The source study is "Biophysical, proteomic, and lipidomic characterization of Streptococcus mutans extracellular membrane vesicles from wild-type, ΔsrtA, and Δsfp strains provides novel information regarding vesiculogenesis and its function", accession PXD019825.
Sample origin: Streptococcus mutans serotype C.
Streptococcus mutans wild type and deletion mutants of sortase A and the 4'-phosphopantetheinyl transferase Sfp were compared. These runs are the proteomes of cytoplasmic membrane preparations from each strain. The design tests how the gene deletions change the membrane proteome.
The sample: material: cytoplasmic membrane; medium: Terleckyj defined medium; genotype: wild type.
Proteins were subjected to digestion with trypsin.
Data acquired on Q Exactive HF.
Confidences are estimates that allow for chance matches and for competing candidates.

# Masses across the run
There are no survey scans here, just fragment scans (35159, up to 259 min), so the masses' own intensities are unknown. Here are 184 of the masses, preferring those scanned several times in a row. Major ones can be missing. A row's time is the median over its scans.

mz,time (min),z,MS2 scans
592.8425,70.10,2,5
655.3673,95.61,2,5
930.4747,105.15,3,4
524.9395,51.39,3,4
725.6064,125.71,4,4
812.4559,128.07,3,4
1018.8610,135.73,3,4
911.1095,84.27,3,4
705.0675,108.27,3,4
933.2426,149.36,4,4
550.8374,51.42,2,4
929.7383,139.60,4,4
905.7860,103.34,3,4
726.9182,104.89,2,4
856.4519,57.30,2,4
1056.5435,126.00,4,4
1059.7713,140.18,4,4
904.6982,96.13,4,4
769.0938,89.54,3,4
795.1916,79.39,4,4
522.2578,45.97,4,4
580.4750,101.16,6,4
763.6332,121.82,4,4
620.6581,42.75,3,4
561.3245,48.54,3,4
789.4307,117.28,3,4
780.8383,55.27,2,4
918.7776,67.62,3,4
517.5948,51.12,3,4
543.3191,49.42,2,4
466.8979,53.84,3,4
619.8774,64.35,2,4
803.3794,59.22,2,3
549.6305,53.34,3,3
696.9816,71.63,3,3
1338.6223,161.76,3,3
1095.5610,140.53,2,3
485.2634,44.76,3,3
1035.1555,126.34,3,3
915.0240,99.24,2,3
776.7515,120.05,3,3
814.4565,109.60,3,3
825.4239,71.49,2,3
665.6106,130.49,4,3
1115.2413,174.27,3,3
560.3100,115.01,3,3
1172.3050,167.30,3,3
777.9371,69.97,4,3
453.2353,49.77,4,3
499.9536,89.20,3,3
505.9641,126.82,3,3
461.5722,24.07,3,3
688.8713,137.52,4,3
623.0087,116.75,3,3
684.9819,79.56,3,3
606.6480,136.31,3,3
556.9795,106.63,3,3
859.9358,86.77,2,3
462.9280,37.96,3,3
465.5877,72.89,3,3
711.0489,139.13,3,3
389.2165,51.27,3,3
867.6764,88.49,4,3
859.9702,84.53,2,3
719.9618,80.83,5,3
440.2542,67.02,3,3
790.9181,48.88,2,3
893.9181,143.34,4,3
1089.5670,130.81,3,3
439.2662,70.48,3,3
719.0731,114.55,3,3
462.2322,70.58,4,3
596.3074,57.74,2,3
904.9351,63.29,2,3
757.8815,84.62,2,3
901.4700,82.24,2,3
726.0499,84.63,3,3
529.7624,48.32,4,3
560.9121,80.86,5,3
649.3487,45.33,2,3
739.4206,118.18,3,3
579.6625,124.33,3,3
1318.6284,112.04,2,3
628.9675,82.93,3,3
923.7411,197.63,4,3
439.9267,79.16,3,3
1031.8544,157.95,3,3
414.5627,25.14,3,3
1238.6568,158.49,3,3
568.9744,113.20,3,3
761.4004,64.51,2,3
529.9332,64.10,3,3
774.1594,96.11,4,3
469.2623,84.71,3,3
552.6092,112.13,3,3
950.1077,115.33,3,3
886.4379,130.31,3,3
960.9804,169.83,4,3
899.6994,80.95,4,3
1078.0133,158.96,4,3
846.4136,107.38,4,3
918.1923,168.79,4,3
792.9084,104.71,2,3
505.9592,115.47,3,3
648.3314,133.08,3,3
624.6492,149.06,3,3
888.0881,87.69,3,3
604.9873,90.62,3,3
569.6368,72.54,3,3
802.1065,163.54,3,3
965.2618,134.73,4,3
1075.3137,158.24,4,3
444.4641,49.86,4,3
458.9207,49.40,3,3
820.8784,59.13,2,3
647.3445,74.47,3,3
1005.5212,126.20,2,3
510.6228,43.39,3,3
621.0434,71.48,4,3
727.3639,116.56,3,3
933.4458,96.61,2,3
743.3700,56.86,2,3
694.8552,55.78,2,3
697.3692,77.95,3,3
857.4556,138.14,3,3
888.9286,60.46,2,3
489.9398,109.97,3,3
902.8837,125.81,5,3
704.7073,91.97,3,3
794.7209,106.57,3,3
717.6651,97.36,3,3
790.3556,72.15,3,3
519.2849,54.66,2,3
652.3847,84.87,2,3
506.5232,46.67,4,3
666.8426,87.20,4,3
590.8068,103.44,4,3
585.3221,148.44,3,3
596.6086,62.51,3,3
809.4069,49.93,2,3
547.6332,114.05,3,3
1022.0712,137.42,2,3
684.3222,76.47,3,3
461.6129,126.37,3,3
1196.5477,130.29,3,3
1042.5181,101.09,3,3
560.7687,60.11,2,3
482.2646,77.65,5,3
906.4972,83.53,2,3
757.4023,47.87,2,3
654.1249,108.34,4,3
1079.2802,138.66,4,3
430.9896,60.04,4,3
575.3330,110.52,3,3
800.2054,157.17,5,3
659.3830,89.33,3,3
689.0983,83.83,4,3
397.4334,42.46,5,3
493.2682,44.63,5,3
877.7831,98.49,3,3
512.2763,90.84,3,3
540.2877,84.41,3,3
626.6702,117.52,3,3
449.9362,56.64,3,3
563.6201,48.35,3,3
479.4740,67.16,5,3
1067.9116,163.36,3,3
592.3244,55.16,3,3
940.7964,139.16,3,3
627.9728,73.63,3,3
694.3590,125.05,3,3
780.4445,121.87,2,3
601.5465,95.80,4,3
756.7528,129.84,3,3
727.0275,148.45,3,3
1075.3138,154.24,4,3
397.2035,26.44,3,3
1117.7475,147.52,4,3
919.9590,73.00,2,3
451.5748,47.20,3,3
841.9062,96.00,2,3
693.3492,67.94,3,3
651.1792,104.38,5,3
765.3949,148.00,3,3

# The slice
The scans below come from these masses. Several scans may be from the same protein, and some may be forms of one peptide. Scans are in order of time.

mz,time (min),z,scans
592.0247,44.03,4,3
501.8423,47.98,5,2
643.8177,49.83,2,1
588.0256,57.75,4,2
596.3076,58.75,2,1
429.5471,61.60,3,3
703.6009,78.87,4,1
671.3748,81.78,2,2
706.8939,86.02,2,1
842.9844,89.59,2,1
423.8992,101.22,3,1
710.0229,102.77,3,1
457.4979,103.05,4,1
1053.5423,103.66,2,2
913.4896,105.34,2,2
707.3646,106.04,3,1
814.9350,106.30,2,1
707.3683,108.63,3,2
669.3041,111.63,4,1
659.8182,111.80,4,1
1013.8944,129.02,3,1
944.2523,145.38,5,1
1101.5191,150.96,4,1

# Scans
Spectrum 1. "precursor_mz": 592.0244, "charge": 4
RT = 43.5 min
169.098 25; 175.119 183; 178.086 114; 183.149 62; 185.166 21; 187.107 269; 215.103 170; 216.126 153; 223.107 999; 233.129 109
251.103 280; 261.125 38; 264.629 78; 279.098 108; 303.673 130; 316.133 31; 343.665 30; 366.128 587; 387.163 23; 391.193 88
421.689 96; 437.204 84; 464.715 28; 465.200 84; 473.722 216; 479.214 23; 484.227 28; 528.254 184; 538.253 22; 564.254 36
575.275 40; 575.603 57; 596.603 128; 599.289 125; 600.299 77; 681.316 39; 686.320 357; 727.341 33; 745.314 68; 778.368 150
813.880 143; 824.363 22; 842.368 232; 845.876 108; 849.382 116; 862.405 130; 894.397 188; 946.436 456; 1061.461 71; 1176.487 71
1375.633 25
Top candidate: SYDVLPPAM[Oxidation]AKDDPYSAHTDR (very strong)
Source protein: 2,3-bisphosphoglycerate-dependent phosphoglycerate mutase (gpmA, P59161)
Labelled peaks: 223.107 [a2] | 366.128 [b3] | 946.436 [y8] | 686.320 [y6] | 251.103 [b2] | 187.107 [int. DV-CO] | 473.722 [y8(2+)] | 894.397 [y16(2+)] | 528.254 [y4] | 175.119 [y1] | 215.103 [int. DV] | 813.880 [y15-CH4SO(2+)] | 862.405 [y16-CH4SO(2+)] | 596.603 [y16(3+)] | 599.289 [y5] | 849.382 [y7] | 233.129 [int. PY-CO] | 845.876 [y15(2+)] | 279.098 [int. YD] | 391.193 [y3] | 437.204 [a4] | 465.200 [b4] | 264.629 [y4(2+)] | 1061.461 [y9] | 1176.487 [y10] | 261.125 [int. PY] | 564.254 [y15(3+)] | 316.133 [int. PAM[Oxidation]] | 343.665 [y6(2+)] | 464.715 [y8-H2O(2+)] | 169.098 [int. PA] | 1375.633 [y12]

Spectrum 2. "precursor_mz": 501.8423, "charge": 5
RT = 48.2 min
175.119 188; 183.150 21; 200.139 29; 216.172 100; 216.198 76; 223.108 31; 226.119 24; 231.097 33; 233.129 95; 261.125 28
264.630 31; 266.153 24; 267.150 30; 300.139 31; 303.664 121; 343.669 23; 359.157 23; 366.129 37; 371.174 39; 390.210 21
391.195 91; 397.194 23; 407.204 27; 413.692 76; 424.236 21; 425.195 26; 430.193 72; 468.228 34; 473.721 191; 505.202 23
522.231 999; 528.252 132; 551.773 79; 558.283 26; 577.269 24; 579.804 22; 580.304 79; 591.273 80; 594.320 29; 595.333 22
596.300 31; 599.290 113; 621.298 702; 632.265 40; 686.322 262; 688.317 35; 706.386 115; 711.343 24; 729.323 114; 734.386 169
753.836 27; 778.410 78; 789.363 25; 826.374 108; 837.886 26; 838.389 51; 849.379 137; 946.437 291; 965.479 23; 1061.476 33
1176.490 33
Against scan 1, the neutral mass is about 140.11 Da heavier. Shared peaks include that scan's y5, y6, y6(2+), y7, y8, y8(2+), y9 and y10.
Top candidate: RSYDVLPPAMAKDDPYSAHTDR (very strong)
Source protein: 2,3-bisphosphoglycerate-dependent phosphoglycerate mutase (gpmA, P59161)
Labelled peaks: 522.231 [b4] | 621.298 [b5] | 946.437 [y8] | 686.322 [y6] | 473.721 [y8(2+)] | 175.119 [y1] | 734.386 [b6] | 849.379 [y7] | 528.252 [y4] | 706.386 [a6] | 599.290 [y5] | 233.129 [int. PY-CO] | 391.195 [y3] | 591.273 [y16(3+)] | 430.193 [int. AKDD] | 838.389 [y15(2+) M+1] | 371.174 [int. PAMA] | 366.129 [int. SYD] | 688.317 [y12(2+)] | 468.228 [int. PPAMA] | 1061.476 [y9] | 1176.490 [y10] | 264.630 [y4(2+)] | 300.139 [int. PAM] | 200.139 [int. AK] | 261.125 [int. PY] | 753.836 [y13(2+)] | 407.204 [b3] | 837.886 [y15(2+)] | 425.195 [y7(2+)] | 789.363 [y14(2+)] | 343.669 [y6(2+)] | 505.202 [b4-NH3] | 359.157 [int. KDD] | 397.194 [int. PPAM]

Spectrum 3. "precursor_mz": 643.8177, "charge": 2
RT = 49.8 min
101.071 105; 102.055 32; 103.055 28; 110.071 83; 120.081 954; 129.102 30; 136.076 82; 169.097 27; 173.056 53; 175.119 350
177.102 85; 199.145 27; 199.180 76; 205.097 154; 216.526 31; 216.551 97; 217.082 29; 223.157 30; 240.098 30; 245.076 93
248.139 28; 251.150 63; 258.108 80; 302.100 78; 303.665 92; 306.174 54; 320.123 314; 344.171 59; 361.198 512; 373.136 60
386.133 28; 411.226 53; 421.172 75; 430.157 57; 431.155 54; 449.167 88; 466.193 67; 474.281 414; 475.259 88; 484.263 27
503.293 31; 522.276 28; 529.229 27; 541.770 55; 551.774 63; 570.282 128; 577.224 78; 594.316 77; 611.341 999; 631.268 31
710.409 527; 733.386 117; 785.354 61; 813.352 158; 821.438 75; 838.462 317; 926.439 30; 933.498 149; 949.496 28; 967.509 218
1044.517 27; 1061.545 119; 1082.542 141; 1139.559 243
Top candidate: FGDEQVHIWR (very strong)
Source protein: 2,3-bisphosphoglycerate-dependent phosphoglycerate mutase (gpmA, P59161)
Labelled peaks: 611.341 [y4] | 120.081 [F immonium] | 710.409 [y5] | 361.198 [y2] | 474.281 [y3] | 175.119 [y1] | 838.462 [y6] | 320.123 [b3] | 1139.559 [y9] | 967.509 [y7] | 813.352 [b7] | 205.097 [b2] | 1082.542 [y8] | 570.282 [y9(2+)] | 101.071 [Q immonium] | 245.076 [int. DE] | 449.167 [b4] | 177.102 [a2] | 110.071 [H immonium] | 258.108 [int. EQ] | 302.100 [int. GDE] | 577.224 [b5] | 594.316 [y4-NH3] | 421.172 [a4] | 821.438 [y6-NH3] | 251.150 [int. HI] | 785.354 [a7] | 373.136 [int. DEQ] | 344.171 [y2-NH3] | 430.157 [int. GDEQ] | 541.770 [y8(2+)] | 431.155 [b4-H2O] | 173.056 [int. GD] | 411.226 [y6-NH3(2+)] | 102.055 [E immonium] | 223.157 [int. HI-CO] | 240.098 [int. EQ-H2O] | 926.439 [b8] | 217.082 [int. DE-CO] | 949.496 [y7-H2O] | 484.263 [y7(2+)]

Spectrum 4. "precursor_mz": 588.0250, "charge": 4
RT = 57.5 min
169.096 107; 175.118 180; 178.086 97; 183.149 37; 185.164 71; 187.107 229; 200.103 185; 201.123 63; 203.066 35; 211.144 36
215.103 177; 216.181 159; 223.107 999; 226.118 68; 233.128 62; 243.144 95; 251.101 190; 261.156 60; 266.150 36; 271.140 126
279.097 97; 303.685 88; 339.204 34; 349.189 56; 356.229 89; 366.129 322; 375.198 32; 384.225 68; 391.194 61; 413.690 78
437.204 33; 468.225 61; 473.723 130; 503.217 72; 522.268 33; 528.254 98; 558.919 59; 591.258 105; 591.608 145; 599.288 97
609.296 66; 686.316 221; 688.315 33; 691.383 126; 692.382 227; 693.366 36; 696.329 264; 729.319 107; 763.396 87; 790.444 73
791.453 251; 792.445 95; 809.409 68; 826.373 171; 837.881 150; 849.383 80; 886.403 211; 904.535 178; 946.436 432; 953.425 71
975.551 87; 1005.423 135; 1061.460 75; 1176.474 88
Compared with scan 1, this peptide measures about 16.00 Da lighter. The peaks in common include that scan's y4, y5, y6, y7, y8, y8(2+), y9 and y10. Shifted by that mass, divided by the ion's charge: that scan's y15(2+) to 837.881, y15(3+) to 558.919, y16(2+) to 886.403.
Top candidate: SYDVLPPAMAKDDPYSAHTDR (very strong)
Source protein: 2,3-bisphosphoglycerate-dependent phosphoglycerate mutase (gpmA, P59161)
Labelled peaks: 223.107 [a2] | 946.436 [y8] | 366.129 [b3] | 187.107 [int. DV-CO] | 686.316 [y6] | 886.403 [y16(2+)] | 251.101 [b2] | 175.118 [y1] | 215.103 [int. DV] | 837.881 [y15(2+)] | 473.723 [y8(2+)] | 169.096 [int. PA] | 528.254 [y4] | 279.097 [int. YD] | 599.288 [y5] | 1176.474 [y10] | 849.383 [y7] | 1061.460 [y9] | 391.194 [y3] | 468.225 [int. PPAMA] | 558.919 [y15(3+)] | 183.149 [int. LP-CO] | 211.144 [int. LP] | 266.150 [int. PPA] | 688.315 [y12(2+)]
Probably mixed in: AGAALVTAGLMAK [z=2] - 200.103 [b3] | 271.140 [b4] | 349.189 [y3] | 384.225 [b5] | 691.383 [y7] | 790.444 [y8]

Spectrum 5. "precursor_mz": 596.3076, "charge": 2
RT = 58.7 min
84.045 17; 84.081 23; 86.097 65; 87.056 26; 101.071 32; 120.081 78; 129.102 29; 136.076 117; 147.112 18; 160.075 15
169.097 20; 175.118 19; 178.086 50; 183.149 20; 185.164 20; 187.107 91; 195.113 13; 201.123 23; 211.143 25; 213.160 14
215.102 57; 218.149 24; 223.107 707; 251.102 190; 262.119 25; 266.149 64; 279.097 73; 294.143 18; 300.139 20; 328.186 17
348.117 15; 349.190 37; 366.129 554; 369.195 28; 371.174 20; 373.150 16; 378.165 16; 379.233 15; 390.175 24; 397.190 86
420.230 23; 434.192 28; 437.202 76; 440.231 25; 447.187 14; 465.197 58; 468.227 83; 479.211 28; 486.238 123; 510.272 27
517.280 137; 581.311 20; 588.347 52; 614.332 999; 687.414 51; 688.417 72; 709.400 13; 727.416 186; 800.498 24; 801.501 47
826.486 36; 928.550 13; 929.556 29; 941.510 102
Against scan 1, this peptide measures about 1173.47 Da lighter. Shared peaks include scan 1's b2, b3 and b4.
Top candidate: SYDVLPPAMAK (very strong)
Source protein: 2,3-bisphosphoglycerate-dependent phosphoglycerate mutase (gpmA, P59161)
Labelled peaks: 614.332 [y6] | 223.107 [a2] | 366.129 [b3] | 251.102 [b2] | 727.416 [y7] | 517.280 [y5] | 136.076 [Y immonium] | 941.510 [y9] | 187.107 [int. DV-CO] | 397.190 [int. PPAM] | 468.227 [int. PPAMA] | 437.202 [a4] | 279.097 [int. YD] | 86.097 [L/I immonium] | 266.149 [int. PPA] | 465.197 [b4] | 215.102 [int. DV] | 349.190 [y3] | 826.486 [y8] | 129.102 [y1-H2O] | 211.143 [int. LP] | 218.149 [y2] | 84.081 [K-NH3 immonium] | 420.230 [y4] | 201.123 [y2-NH3] | 300.139 [int. PAM] | 183.149 [int. LP-CO] | 169.097 [int. PA] | 371.174 [int. PAMA] | 185.164 [int. VL-CO] | 147.112 [y1] | 328.186 [int. DVL] | 378.165 [int. YDV] | 379.233 [int. LPPA] | 348.117 [b3-H2O] | 213.160 [int. VL] | 447.187 [b4-H2O] | 195.113 [int. PP]

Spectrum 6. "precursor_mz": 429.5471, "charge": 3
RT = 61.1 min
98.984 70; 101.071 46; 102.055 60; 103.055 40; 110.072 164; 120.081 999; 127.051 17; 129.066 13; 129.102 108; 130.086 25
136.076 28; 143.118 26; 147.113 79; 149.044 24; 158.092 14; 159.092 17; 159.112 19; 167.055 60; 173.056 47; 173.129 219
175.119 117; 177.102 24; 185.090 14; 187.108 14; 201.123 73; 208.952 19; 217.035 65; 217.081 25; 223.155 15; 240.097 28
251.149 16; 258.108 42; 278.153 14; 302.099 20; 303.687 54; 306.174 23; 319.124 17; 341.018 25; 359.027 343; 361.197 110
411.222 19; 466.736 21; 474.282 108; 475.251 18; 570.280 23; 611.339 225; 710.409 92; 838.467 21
Same neutral mass as scan 3, in a different charge state, but 11 min later. The peaks in common include that scan's y1, y2, y3, y4, y5, y6 and y9(2+).
Top candidate: FGDEQVHIWR (very strong)
Source protein: 2,3-bisphosphoglycerate-dependent phosphoglycerate mutase (gpmA, P59161)
Labelled peaks: 120.081 [F immonium] | 611.339 [y4] | 110.072 [H immonium] | 175.119 [y1] | 361.197 [y2] | 474.282 [y3] | 710.409 [y5] | 102.055 [E immonium] | 173.056 [int. GD] | 101.071 [Q immonium] | 258.108 [int. EQ] | 240.097 [int. EQ-H2O] | 177.102 [a2] | 306.174 [y4(2+)] | 570.280 [y9(2+)] | 838.467 [y6] | 302.099 [int. GDE] | 411.222 [y6-NH3(2+)] | 475.251 [y7-H2O(2+)] | 159.092 [W immonium] | 251.149 [int. HI] | 223.155 [int. HI-CO] | 158.092 [y1-NH3]

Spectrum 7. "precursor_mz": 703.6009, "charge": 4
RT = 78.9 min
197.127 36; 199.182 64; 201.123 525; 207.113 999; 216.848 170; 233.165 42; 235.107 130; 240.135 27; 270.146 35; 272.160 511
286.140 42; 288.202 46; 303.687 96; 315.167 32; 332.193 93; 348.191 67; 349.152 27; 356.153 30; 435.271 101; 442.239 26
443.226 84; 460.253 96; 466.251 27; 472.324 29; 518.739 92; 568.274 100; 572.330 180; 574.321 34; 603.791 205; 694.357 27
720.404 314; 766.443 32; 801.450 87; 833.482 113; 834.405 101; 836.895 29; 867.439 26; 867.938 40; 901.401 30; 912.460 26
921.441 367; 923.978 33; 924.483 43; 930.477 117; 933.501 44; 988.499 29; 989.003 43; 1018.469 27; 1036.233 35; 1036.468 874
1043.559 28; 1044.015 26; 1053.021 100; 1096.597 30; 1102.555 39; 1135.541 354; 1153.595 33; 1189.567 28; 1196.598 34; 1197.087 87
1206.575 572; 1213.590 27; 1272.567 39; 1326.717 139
Top candidate: SFNASTVEELGKRDDDDVIFIQNAK (very strong)
Source protein: DNA topoisomerase 4 subunit A (parC, Q8DTW6)
Labelled peaks: 207.113 [a2] | 201.123 [y2-NH3] | 1135.541 [b11] | 720.404 [y6] | 235.107 [b2] | 833.482 [y7] | 1053.021 [y18(2+)] | 460.253 [y4] | 332.193 [y3] | 443.226 [y4-NH3] | 924.483 [y16(2+) M+1] | 989.003 [y17(2+) M+1] | 867.938 [y15(2+) M+1] | 1102.555 [y19(2+)] | 1196.598 [y21(2+)] | 923.978 [y16(2+)] | 315.167 [y3-NH3] | 988.499 [y17(2+)] | 349.152 [b3] | 867.439 [y15(2+)] | 442.239 [y4-H2O] | 1044.015 [y18-H2O(2+)]

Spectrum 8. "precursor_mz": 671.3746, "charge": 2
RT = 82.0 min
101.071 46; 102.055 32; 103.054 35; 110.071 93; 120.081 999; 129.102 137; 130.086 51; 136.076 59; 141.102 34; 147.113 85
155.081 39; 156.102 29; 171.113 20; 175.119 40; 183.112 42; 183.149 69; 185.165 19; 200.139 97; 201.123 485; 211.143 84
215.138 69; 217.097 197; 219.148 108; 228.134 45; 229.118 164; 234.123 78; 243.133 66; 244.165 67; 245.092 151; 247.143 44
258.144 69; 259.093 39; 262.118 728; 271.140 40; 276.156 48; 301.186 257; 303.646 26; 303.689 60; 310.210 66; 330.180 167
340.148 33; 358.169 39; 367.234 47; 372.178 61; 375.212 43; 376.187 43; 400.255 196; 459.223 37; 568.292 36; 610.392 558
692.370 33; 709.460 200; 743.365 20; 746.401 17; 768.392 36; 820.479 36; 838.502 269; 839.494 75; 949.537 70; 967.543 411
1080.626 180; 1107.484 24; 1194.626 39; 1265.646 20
Top candidate: FNIEEVPIVGPK (very strong)
Source protein: DNA topoisomerase 4 subunit A (parC, Q8DTW6)
Labelled peaks: 120.081 [F immonium] | 262.118 [b2] | 610.392 [y6] | 201.123 [int. EV-CO] | 967.543 [y9] | 838.502 [y8] | 301.186 [y3] | 709.460 [y7] | 400.255 [y4] | 1080.626 [y10] | 229.118 [int. EV] | 245.092 [b2-NH3] | 129.102 [y1-H2O] | 200.139 [int. NI-CO] | 147.113 [y1] | 211.143 [int. PI] | 234.123 [a2] | 949.537 [y9-H2O] | 215.138 [int. IE-CO] | 183.149 [int. PI-CO] | 244.165 [y2] | 243.133 [int. IE] | 310.210 [int. VPI] | 372.178 [int. IEE] | 130.086 [y1-NH3] | 367.234 [int. PIVG] | 228.134 [int. NI] | 259.093 [int. EE] | 155.081 [int. GP] | 102.055 [E immonium]

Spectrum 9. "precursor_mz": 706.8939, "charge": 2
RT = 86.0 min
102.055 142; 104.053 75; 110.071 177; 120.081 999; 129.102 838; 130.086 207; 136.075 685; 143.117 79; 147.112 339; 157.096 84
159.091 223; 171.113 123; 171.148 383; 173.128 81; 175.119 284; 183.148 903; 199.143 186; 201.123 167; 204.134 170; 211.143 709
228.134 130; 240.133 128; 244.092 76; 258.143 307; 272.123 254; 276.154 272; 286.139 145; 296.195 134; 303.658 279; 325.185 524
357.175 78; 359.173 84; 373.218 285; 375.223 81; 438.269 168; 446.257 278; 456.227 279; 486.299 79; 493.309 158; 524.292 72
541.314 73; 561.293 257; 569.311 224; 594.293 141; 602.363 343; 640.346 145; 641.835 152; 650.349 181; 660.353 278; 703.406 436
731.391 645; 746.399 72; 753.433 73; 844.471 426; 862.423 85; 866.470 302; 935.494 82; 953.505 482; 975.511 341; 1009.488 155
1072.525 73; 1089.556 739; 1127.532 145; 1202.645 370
Top candidate: LPLNMLAVDAVEK (very strong)
Source protein: Serine hydrolase (IGS65_004845, A0AAX1JYJ1)
Labelled peaks: 183.148 [a2] | 129.102 [y1-H2O] | 1089.556 [y10] | 211.143 [b2] | 731.391 [y7] | 325.185 [int. PLN] | 844.471 [y8] | 1202.645 [y11] | 975.511 [y9] | 147.112 [y1] | 258.143 [y2-H2O] | 456.227 [int. PLNM] | 446.257 [y4] | 660.353 [y6] | 276.154 [y2] | 561.293 [y5] | 569.311 [b5] | 130.086 [y1-NH3] | 650.349 [y12(2+)] | 438.269 [b4] | 641.835 [y12-NH3(2+)] | 640.346 [int. PLNMLA] | 286.139 [int. AVD] | 102.055 [E immonium] | 228.134 [int. LN] | 171.113 [int. AV] | 359.173 [int. LNM] | 375.223 [y3] | 143.117 [int. AV-CO] | 357.175 [int. AVDA] | 104.053 [M immonium] | 1072.525 [y10-NH3] | 541.314 [a5] | 753.433 [b7]

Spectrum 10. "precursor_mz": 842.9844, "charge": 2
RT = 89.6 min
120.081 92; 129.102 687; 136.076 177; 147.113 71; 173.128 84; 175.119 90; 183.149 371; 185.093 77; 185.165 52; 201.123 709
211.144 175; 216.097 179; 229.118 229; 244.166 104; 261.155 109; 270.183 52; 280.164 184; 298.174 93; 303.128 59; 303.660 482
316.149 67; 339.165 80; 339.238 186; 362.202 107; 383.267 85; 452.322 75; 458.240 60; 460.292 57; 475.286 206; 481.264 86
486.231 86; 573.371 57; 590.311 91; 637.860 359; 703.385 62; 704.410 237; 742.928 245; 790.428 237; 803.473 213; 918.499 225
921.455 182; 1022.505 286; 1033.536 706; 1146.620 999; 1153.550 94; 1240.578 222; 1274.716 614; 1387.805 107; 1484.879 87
Top candidate: ISPIKLDDVMLITAR (very strong)
Source protein: DNA topoisomerase 4 subunit A (parC, Q8DTW6)
Labelled peaks: 1146.620 [y10] | 201.123 [b2] | 1033.536 [y9] | 1274.716 [y11] | 183.149 [int. PI-CO] | 637.860 [y11(2+)] | 742.928 [y13(2+)] | 704.410 [y6] | 918.499 [y8] | 803.473 [y7] | 339.238 [int. PIK] | 280.164 [b3-H2O] | 211.144 [int. PI] | 1387.805 [y12] | 298.174 [b3] | 175.119 [y1] | 173.128 [a2] | 185.093 [int. SP] | 452.322 [int. PIKL] | 573.371 [y5] | 460.292 [y4] | 270.183 [a3]
Probably mixed in: DISQSMTMSLDLTNK [z=2] - 147.113 [y1] | 229.118 [b2] | 261.155 [y2] | 316.149 [b3] | 362.202 [y3] | 475.286 [y4] | 590.311 [y5] | 790.428 [y7]

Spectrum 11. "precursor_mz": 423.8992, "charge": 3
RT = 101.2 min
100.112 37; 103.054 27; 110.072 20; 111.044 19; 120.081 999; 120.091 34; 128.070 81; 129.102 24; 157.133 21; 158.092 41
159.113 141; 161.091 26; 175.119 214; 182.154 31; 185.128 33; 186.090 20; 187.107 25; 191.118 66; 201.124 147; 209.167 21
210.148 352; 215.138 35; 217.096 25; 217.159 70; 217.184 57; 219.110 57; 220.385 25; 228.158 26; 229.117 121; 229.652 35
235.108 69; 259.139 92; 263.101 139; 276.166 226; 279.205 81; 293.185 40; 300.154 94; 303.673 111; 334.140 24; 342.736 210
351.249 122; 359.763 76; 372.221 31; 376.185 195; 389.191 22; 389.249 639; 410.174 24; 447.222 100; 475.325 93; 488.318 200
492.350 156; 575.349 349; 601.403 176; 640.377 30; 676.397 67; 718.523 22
Top candidate: FDLAFTSVLTR (very strong)
Source protein: 2,3-bisphosphoglycerate-dependent phosphoglycerate mutase (gpmA, P59161)
Labelled peaks: 120.081 [F immonium] | 389.249 [y3] | 575.349 [y5] | 276.166 [y2] | 175.119 [y1] | 488.318 [y4] | 376.185 [b3] | 201.124 [int. DL-CO] | 159.113 [int. SV-CO] | 263.101 [b2] | 229.117 [int. DL] | 447.222 [b4] | 300.154 [int. DLA] | 259.139 [y2-NH3] | 235.108 [a2] | 676.397 [y6] | 191.118 [int. AF-CO] | 219.110 [int. AF] | 158.092 [y1-NH3] | 215.138 [int. LT] | 185.128 [int. LA] | 372.221 [y3-NH3] | 187.107 [int. SV] | 157.133 [int. LA-CO]

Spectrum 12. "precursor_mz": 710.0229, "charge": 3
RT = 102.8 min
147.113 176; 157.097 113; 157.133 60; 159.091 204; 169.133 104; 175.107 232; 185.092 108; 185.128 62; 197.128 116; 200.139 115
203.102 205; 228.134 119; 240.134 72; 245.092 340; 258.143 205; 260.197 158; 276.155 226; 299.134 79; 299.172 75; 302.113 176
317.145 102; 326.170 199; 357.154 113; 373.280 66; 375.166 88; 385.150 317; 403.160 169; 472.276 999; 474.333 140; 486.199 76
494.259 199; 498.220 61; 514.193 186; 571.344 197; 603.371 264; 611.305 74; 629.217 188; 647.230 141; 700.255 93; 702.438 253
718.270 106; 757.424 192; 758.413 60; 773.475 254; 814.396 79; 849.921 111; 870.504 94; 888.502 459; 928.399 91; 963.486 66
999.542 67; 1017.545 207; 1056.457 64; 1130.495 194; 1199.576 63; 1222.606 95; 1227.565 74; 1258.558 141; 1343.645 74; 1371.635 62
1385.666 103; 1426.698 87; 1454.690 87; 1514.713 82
Top candidate: TTNLALEYSDQLWVPVEK and a sodium ion in place of a proton (+21.982 Da), position not fixed by the fragments (strong)
Source protein: 2,3-bisphosphoglycerate-dependent phosphoglycerate mutase (gpmA, P59161)
Labelled peaks: 472.276 [y4] | 175.107 [a2] | 276.155 [y2] | 203.102 [b2] | 258.143 [y2-H2O] | 159.091 [W immonium] | 326.170 [int. PVE] | 571.344 [y5] | 1130.495 [b10] | 757.424 [y6] | 147.113 [y1] | 1258.558 [b11] | 228.134 [int. NL] | 197.128 [int. VP] | 200.139 [int. NL-CO] | 849.921 [y14(2+)] | 185.092 [b2-H2O] | 169.133 [int. VP-CO] | 1385.666 [y11] | 317.145 [b3] | 1222.606 [y10] | 870.504 [y7] | 1514.713 [y12] | 814.396 [y13(2+)] | 299.134 [b3-H2O] | 299.172 [int. NLA] | 1343.645 [a12] | 963.486 [y16(2+)] | 185.128 [int. LA] | 1371.635 [b12] | 157.133 [int. LA-CO]

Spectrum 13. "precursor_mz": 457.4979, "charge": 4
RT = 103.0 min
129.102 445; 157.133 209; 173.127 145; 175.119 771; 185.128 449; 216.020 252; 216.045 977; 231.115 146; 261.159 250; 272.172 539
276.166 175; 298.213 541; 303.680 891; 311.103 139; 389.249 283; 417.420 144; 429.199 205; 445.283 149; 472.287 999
Top candidate: EADIKFDLAFTSVLTR selected as M+1 (moderate); else M[Oxidation]YEFLDKLVTVSLPR (very weak)
Source protein: 2,3-bisphosphoglycerate-dependent phosphoglycerate mutase (gpmA, P59161), if the peptide is right
Labelled peaks (best match): 175.119 [y1] | 389.249 [y3] | 429.199 [b4] | 276.166 [y2]

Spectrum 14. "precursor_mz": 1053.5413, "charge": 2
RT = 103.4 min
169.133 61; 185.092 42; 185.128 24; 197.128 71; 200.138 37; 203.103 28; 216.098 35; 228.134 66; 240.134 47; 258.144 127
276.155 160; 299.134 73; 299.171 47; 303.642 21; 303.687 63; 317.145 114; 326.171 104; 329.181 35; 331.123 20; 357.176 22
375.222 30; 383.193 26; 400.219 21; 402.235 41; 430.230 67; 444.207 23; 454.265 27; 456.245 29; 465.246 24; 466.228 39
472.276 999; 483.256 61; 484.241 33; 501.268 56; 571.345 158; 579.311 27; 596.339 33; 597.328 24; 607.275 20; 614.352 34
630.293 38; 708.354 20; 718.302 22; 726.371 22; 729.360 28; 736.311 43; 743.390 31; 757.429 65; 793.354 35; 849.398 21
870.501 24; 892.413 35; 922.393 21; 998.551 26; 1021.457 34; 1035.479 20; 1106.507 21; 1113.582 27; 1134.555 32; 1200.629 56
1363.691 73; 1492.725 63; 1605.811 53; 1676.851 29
Against scan 12, the neutral mass is about 21.98 Da lighter. The peaks in common include scan 12's b2, b3, y2, y4, y5, y6 and y7. Moved by the same mass: scan 12's y10 to 1200.629, y11 to 1363.691, y12 to 1492.725.
Top candidate: TTNLALEYSDQLWVPVEK (very strong)
Source protein: 2,3-bisphosphoglycerate-dependent phosphoglycerate mutase (gpmA, P59161)
Labelled peaks: 472.276 [y4] | 276.155 [y2] | 571.345 [y5] | 258.144 [y2-H2O] | 317.145 [b3] | 326.171 [int. PVE] | 1363.691 [y11] | 299.134 [b3-H2O] | 197.128 [int. VP] | 430.230 [b4] | 228.134 [int. NL] | 757.429 [y6] | 1492.725 [y12] | 483.256 [b5-H2O] | 169.133 [int. VP-CO] | 1200.629 [y10] | 501.268 [b5] | 1605.811 [y13] | 299.171 [int. NLA] | 185.092 [b2-H2O] | 402.235 [a4] | 200.138 [int. NL-CO] | 329.181 [int. TNL] | 216.098 [int. TN] | 614.352 [b6] | 596.339 [b6-H2O] | 484.241 [b5-NH3] | 743.390 [b7] | 375.222 [y3] | 1676.851 [y14] | 203.103 [b2] | 454.265 [y4-H2O] | 1113.582 [y9] | 998.551 [y8] | 597.328 [b6-NH3] | 870.501 [y7] | 185.128 [int. LA] | 444.207 [int. SDQL] | 726.371 [b7-NH3] | 357.176 [int. DQL] | 400.219 [int. TNLA] | 331.123 [int. SDQ]

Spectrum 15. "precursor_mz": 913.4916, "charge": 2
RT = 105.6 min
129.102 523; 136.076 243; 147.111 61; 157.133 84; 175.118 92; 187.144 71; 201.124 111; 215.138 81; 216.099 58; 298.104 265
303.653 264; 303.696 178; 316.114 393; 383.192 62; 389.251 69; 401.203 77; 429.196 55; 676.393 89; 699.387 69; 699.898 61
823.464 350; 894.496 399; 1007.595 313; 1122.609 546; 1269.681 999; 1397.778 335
Compared with scan 11, this peptide measures about 556.29 Da heavier. The peaks in common include that scan's y1, y3 and y6.
Top candidate: EADIKFDLAFTSVLTR (very strong)
Source protein: 2,3-bisphosphoglycerate-dependent phosphoglycerate mutase (gpmA, P59161)
Labelled peaks: 1269.681 [y11] | 1122.609 [y10] | 894.496 [y8] | 316.114 [b3] | 823.464 [y7] | 1397.778 [y12] | 1007.595 [y9] | 298.104 [b3-H2O] | 175.118 [y1] | 676.393 [y6] | 215.138 [int. LT] | 401.203 [a4] | 187.144 [int. LT-CO] | 389.251 [y3] | 699.387 [y12(2+)] | 429.196 [b4]

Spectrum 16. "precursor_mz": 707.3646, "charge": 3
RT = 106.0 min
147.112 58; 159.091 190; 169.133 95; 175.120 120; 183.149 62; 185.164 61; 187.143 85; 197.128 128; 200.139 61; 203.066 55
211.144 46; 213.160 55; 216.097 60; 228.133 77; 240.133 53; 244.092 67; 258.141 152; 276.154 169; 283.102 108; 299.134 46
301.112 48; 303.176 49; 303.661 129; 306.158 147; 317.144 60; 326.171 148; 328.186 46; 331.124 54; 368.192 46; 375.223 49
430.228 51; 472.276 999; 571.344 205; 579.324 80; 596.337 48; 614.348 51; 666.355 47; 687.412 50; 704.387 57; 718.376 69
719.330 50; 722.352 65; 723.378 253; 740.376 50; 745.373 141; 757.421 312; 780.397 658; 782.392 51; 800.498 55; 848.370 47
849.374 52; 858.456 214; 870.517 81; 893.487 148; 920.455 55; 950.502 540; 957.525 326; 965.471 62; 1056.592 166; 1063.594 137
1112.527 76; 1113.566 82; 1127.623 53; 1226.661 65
Against scan 14, the neutral mass is about 14.00 Da heavier. The peaks in common include scan 14's b3, b4, b6, y2, y3, y4 and y5.
Top candidate: TTNLALE[Methyl]YSDQLWVPVEK (weak); else TTNLALEYSD[Methyl]QLWVPVEK (very weak)
Source protein: 2,3-bisphosphoglycerate-dependent phosphoglycerate mutase (gpmA, P59161)
Labelled peaks (best match): 472.276 [y4] | 950.502 [y16-H2O(2+)] | 571.344 [y5] | 159.091 [W immonium] | 276.154 [y2] | 258.141 [y2-H2O] | 326.171 [int. PVE] | 197.128 [int. VP] | 169.133 [int. VP-CO] | 228.133 [int. NL] | 244.092 [int. DQ] | 200.139 [int. NL-CO] | 317.144 [b3] | 216.097 [int. TN] | 147.112 [y1] | 203.066 [int. SD] | 331.124 [int. SDQ] | 614.348 [b6] | 430.228 [b4] | 740.376 [b7-NH3] | 375.223 [y3] | 596.337 [b6-H2O] | 299.134 [b3-H2O] | 328.186 [int. ALE[Methyl]]

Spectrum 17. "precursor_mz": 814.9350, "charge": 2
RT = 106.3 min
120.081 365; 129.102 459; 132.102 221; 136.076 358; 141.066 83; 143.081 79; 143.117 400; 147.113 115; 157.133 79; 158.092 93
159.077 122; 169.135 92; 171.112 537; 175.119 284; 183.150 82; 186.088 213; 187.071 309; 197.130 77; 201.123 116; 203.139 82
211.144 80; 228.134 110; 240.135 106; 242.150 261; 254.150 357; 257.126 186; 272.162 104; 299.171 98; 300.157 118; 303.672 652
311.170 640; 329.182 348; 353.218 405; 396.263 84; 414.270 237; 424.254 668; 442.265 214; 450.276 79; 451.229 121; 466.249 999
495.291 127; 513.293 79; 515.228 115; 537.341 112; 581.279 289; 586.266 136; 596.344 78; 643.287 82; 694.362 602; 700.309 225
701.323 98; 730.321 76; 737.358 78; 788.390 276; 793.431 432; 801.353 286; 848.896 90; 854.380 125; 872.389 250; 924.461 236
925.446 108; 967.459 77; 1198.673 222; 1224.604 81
Top candidate: ALGGFDKVYPMFKR (strong)
Source protein: Serine hydrolase (IGS65_004845, A0AAX1JYJ1)
Labelled peaks: 694.362 [y11(2+)] | 120.081 [F immonium] | 136.076 [Y immonium] | 175.119 [y1] | 242.150 [b3] | 299.171 [b4] | 158.092 [y1-NH3] | 450.276 [y3] | 157.133 [a2]

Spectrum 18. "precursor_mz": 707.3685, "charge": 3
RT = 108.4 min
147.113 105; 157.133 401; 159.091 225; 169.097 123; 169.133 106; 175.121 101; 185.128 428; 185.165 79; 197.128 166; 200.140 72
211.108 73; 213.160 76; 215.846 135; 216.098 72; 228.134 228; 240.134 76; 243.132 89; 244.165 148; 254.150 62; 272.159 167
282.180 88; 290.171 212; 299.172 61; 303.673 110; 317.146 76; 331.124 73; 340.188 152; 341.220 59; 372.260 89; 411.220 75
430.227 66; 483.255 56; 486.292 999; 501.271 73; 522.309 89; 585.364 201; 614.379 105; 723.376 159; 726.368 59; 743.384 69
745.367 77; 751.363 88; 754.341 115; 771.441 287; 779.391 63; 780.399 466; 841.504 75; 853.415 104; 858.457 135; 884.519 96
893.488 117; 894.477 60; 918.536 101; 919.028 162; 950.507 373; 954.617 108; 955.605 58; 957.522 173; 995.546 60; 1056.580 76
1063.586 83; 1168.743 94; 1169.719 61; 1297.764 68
Against scan 14, this peptide measures about 14.02 Da heavier. Shared peaks include scan 14's b3, b4, b5 and b7. Moved by the same mass: that scan's y2 to 290.171, y4 to 486.292, y5 to 585.364, y6 to 771.441, y7 to 884.519.
Top candidate: TTNLALEYSDQLWVPVE[Methyl]K (strong)
Source protein: 2,3-bisphosphoglycerate-dependent phosphoglycerate mutase (gpmA, P59161)
Labelled peaks: 486.292 [y4] | 950.507 [y16-H2O(2+)] | 771.441 [y6] | 159.091 [W immonium] | 290.171 [y2] | 585.364 [y5] | 272.159 [y2-H2O] | 340.188 [int. PVE[Methyl]] | 893.488 [y15-H2O(2+)] | 147.113 [y1] | 884.519 [y7] | 745.367 [y12-NH3(2+)] | 317.146 [b3] | 501.271 [b5] | 331.124 [int. SDQ] | 743.384 [b7] | 430.227 [b4] | 299.172 [int. NLA] | 995.546 [y8-NH3] | 726.368 [b7-NH3] | 483.255 [b5-H2O]

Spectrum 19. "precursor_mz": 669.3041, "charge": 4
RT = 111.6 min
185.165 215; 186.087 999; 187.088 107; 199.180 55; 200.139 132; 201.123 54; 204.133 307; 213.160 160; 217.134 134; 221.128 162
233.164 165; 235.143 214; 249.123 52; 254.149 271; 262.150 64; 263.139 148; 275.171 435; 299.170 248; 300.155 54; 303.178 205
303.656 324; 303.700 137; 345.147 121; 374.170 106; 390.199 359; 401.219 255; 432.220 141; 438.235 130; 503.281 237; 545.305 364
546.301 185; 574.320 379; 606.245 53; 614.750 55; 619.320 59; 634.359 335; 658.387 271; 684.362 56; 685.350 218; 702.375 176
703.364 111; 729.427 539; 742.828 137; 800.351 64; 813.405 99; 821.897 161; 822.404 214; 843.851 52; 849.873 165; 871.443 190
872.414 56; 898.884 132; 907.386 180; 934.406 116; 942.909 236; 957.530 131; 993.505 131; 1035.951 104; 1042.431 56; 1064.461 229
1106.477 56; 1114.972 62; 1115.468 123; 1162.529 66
Top candidate: ANLFTGWADVDLSEEGTQQAIDAGK plus a calcium ion in place of two protons (+37.947 Da), site not determined (strong)
Source protein: 2,3-bisphosphoglycerate-dependent phosphoglycerate mutase (gpmA, P59161)
Labelled peaks: 186.087 [b2] | 275.171 [y3] | 574.320 [y6] | 390.199 [y4] | 204.133 [y2] | 299.170 [b3] | 503.281 [y5] | 942.909 [y18(2+)] | 1064.461 [y20(2+)] | 685.350 [y7-NH3] | 907.386 [y17(2+)] | 702.375 [y7] | 849.873 [y16(2+)] | 221.128 [int. FT-CO] | 742.828 [y14(2+)] | 898.884 [y17-NH3(2+)] | 1115.468 [y21(2+) M+1] | 934.406 [y18-NH3(2+)] | 187.088 [y4-NH3(2+)] | 1035.951 [y19(2+)] | 813.405 [y8-NH3] | 800.351 [y15(2+)] | 1114.972 [y21(2+)] | 684.362 [y7-H2O] | 1106.477 [y21-NH3(2+)] | 300.155 [int. AID] | 201.123 [int. LS] | 249.123 [int. FT]

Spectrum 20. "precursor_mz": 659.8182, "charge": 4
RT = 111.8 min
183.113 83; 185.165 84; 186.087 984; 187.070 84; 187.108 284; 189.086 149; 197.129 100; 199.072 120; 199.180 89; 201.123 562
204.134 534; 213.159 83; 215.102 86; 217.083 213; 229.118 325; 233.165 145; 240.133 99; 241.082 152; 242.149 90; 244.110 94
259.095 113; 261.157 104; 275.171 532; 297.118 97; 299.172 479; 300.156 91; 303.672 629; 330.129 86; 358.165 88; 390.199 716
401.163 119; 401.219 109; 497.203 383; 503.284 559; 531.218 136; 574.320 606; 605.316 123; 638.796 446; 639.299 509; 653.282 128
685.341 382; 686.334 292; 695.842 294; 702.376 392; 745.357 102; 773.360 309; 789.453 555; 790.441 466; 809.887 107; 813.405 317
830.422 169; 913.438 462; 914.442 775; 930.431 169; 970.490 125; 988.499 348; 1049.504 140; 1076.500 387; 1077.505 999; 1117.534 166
Against scan 19, this peptide measures about 37.94 Da lighter. Recurring here: scan 19's b2, b3, y2, y3, y4, y5, y6 and y7.
Top candidate: ANLFTGWADVDLSEEGTQQAIDAGK (strong)
Source protein: 2,3-bisphosphoglycerate-dependent phosphoglycerate mutase (gpmA, P59161)
Labelled peaks: 186.087 [b2] | 914.442 [y9-NH3] | 390.199 [y4] | 574.320 [y6] | 201.123 [int. LS] | 503.284 [y5] | 204.134 [y2] | 275.171 [y3] | 299.172 [b3] | 702.376 [y7] | 685.341 [y7-NH3] | 988.499 [y10] | 229.118 [int. DL] | 813.405 [y8-NH3] | 773.360 [b7-NH3] | 187.108 [y2-NH3] | 217.083 [int. SE] | 830.422 [y8] | 1117.534 [y11] | 189.086 [int. SE-CO] | 233.165 [int. LF-CO] | 970.490 [y10-H2O] | 199.072 [int. SE-H2O] | 401.163 [int. ADVD] | 261.157 [int. LF] | 244.110 [int. GW] | 300.156 [int. AID] | 215.102 [int. DV] | 330.129 [int. DVD] | 187.070 [int. AD] | 183.113 [int. LS-H2O]

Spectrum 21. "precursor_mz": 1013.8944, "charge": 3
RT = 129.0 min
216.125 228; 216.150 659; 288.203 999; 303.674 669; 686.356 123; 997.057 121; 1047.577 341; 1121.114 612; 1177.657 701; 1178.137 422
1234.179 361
Top candidate: TTQELLIFTNLGNVIYRPIHELADIR (weak)
Source protein: DNA topoisomerase 4 subunit A (parC, Q8DTW6), if the peptide is right
Labelled peaks: 288.203 [y2] | 1177.657 [y20(2+)] | 1121.114 [y19(2+)] | 1047.577 [b9] | 997.057 [y17(2+)]

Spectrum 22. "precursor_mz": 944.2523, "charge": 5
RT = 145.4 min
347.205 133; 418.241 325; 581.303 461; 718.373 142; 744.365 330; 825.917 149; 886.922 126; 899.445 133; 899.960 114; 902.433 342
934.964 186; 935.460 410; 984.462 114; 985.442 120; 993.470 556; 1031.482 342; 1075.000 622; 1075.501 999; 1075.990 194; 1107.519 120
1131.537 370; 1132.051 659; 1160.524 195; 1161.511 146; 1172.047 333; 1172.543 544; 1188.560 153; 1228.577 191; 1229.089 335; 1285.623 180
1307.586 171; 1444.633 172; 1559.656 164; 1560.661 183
Top candidate: WKEIGEHLSQNITNFATDEEILYVDLVDHFEEGTYYAATR (strong)
Source protein: DNA topoisomerase 4 subunit A (parC, Q8DTW6)
Labelled peaks: 1075.501 [y18(2+) M+1] | 1075.000 [y18(2+)] | 993.470 [y17(2+)] | 1172.543 [b20(2+) M+1] | 581.303 [y5] | 935.460 [b16(2+) M+1] | 1131.537 [y19(2+)] | 902.433 [y8] | 1031.482 [y9] | 1229.089 [b21(2+) M+1] | 1172.047 [b20(2+)] | 744.365 [y6] | 418.241 [y4] | 1160.524 [y10] | 1228.577 [b21(2+)] | 934.964 [b16(2+)] | 1560.661 [y13 M+1] | 1444.633 [y12] | 1307.586 [y11] | 1559.656 [y13] | 825.917 [b14(2+)] | 718.373 [b12(2+)] | 347.205 [y3] | 899.445 [b15(2+)] | 1107.519 [b19(2+)] | 984.462 [y17-H2O(2+)]

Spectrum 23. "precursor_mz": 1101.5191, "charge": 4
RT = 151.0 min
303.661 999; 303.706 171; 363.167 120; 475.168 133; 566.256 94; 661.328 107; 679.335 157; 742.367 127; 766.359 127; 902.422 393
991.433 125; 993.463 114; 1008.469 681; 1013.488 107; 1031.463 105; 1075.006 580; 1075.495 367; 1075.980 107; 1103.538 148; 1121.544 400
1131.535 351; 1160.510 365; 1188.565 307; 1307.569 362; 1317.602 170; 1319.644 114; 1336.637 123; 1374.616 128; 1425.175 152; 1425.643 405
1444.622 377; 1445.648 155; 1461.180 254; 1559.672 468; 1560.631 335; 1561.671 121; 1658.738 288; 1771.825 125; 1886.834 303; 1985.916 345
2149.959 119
Against scan 22, this peptide measures about 314.18 Da lighter. Recurring here: that scan's y9, y10, y11, y12, y13, y17(2+), y18(2+) and y19(2+). Moved by the same mass, divided by the ion's charge: scan 22's b15(2+) to 742.367 (b13(2+) here).
Top candidate: EIGEHLSQNITNFATDEEILYVDLVDHFEEGTYYAATR (very strong)
Source protein: DNA topoisomerase 4 subunit A (parC, Q8DTW6)
Labelled peaks: 1008.469 [b9] | 1075.006 [y18(2+)] | 1559.672 [y13] | 1121.544 [b10] | 902.422 [y8] | 1444.622 [y12] | 1160.510 [y10] | 1307.569 [y11] | 1131.535 [y19(2+)] | 1985.916 [y17] | 1886.834 [y16] | 1658.738 [y14] | 679.335 [b6] | 1425.175 [y24(2+)] | 1103.538 [b10-H2O] | 1374.616 [y23(2+)] | 742.367 [b13(2+)] | 766.359 [b7] | 991.433 [b9-NH3] | 1771.825 [y15] | 1336.637 [b12] | 363.167 [int. TNF] | 993.463 [y17(2+)] | 1319.644 [b12-NH3] | 661.328 [b6-H2O] | 1013.488 [y9-H2O] | 1031.463 [y9] | 566.256 [b5]

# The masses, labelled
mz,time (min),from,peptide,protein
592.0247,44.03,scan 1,SYDVLPPAM[Oxidation]AKDDPYSAHTDR,gpmA
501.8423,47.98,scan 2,RSYDVLPPAMAKDDPYSAHTDR,gpmA
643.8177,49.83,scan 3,FGDEQVHIWR,gpmA
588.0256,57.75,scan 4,SYDVLPPAMAKDDPYSAHTDR,gpmA
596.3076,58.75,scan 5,SYDVLPPAMAK,gpmA
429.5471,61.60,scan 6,FGDEQVHIWR,gpmA
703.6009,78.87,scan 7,SFNASTVEELGKRDDDDVIFIQNAK,parC
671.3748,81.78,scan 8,FNIEEVPIVGPK,parC
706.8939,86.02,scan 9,LPLNMLAVDAVEK,Serine hydrolase (A0AAX1JYJ1)
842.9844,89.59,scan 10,ISPIKLDDVMLITAR,parC
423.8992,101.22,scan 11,FDLAFTSVLTR,gpmA
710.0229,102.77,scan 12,TTNLALEYSDQLWVPVEK + a sodium ion in place of a proton (+21.982 Da) (site open),gpmA
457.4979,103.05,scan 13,EADIKFDLAFTSVLTR selected as M+1 (uncertain),"gpmA, if the peptide is right"
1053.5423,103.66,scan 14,TTNLALEYSDQLWVPVEK,gpmA
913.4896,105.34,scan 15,EADIKFDLAFTSVLTR,gpmA
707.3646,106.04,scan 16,TTNLALE[Methyl]YSDQLWVPVEK (site uncertain),gpmA
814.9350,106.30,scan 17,ALGGFDKVYPMFKR,Serine hydrolase (A0AAX1JYJ1)
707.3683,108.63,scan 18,TTNLALEYSDQLWVPVE[Methyl]K,gpmA
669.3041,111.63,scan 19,"ANLFTGWADVDLSEEGTQQAIDAGK, carrying a calcium ion in place of two protons (+37.947 Da) at an undetermined site",gpmA
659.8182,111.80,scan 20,ANLFTGWADVDLSEEGTQQAIDAGK,gpmA
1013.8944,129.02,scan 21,TTQELLIFTNLGNVIYRPIHELADIR (uncertain),"parC, if the peptide is right"
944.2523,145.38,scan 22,WKEIGEHLSQNITNFATDEEILYVDLVDHFEEGTYYAATR,parC
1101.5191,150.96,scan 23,EIGEHLSQNITNFATDEEILYVDLVDHFEEGTYYAATR,parC

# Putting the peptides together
- Scans 1, 2, 3, 4, 5, 6, 11, 12, 14, 15, 16, 18, 19 and 20: 8 peptides of 2,3-bisphosphoglycerate-dependent phosphoglycerate mutase (gpmA, P59161). These scans cover residues 17-41, 45-60, 64-81 and 105-136 of its 230 residues. Scan 13 may belong here too.
- Scans 7, 8, 10, 22 and 23: 5 peptides of DNA topoisomerase 4 subunit A (parC, Q8DTW6). These scans cover residues 519-543, 570-609, 647-661 and 667-678 of its 818 residues. Scan 21 may belong here too.
- Scans 9 and 17: 2 peptides of Serine hydrolase (IGS65_004845, A0AAX1JYJ1). These scans cover residues 144-156 and 213-226 of its 354 residues.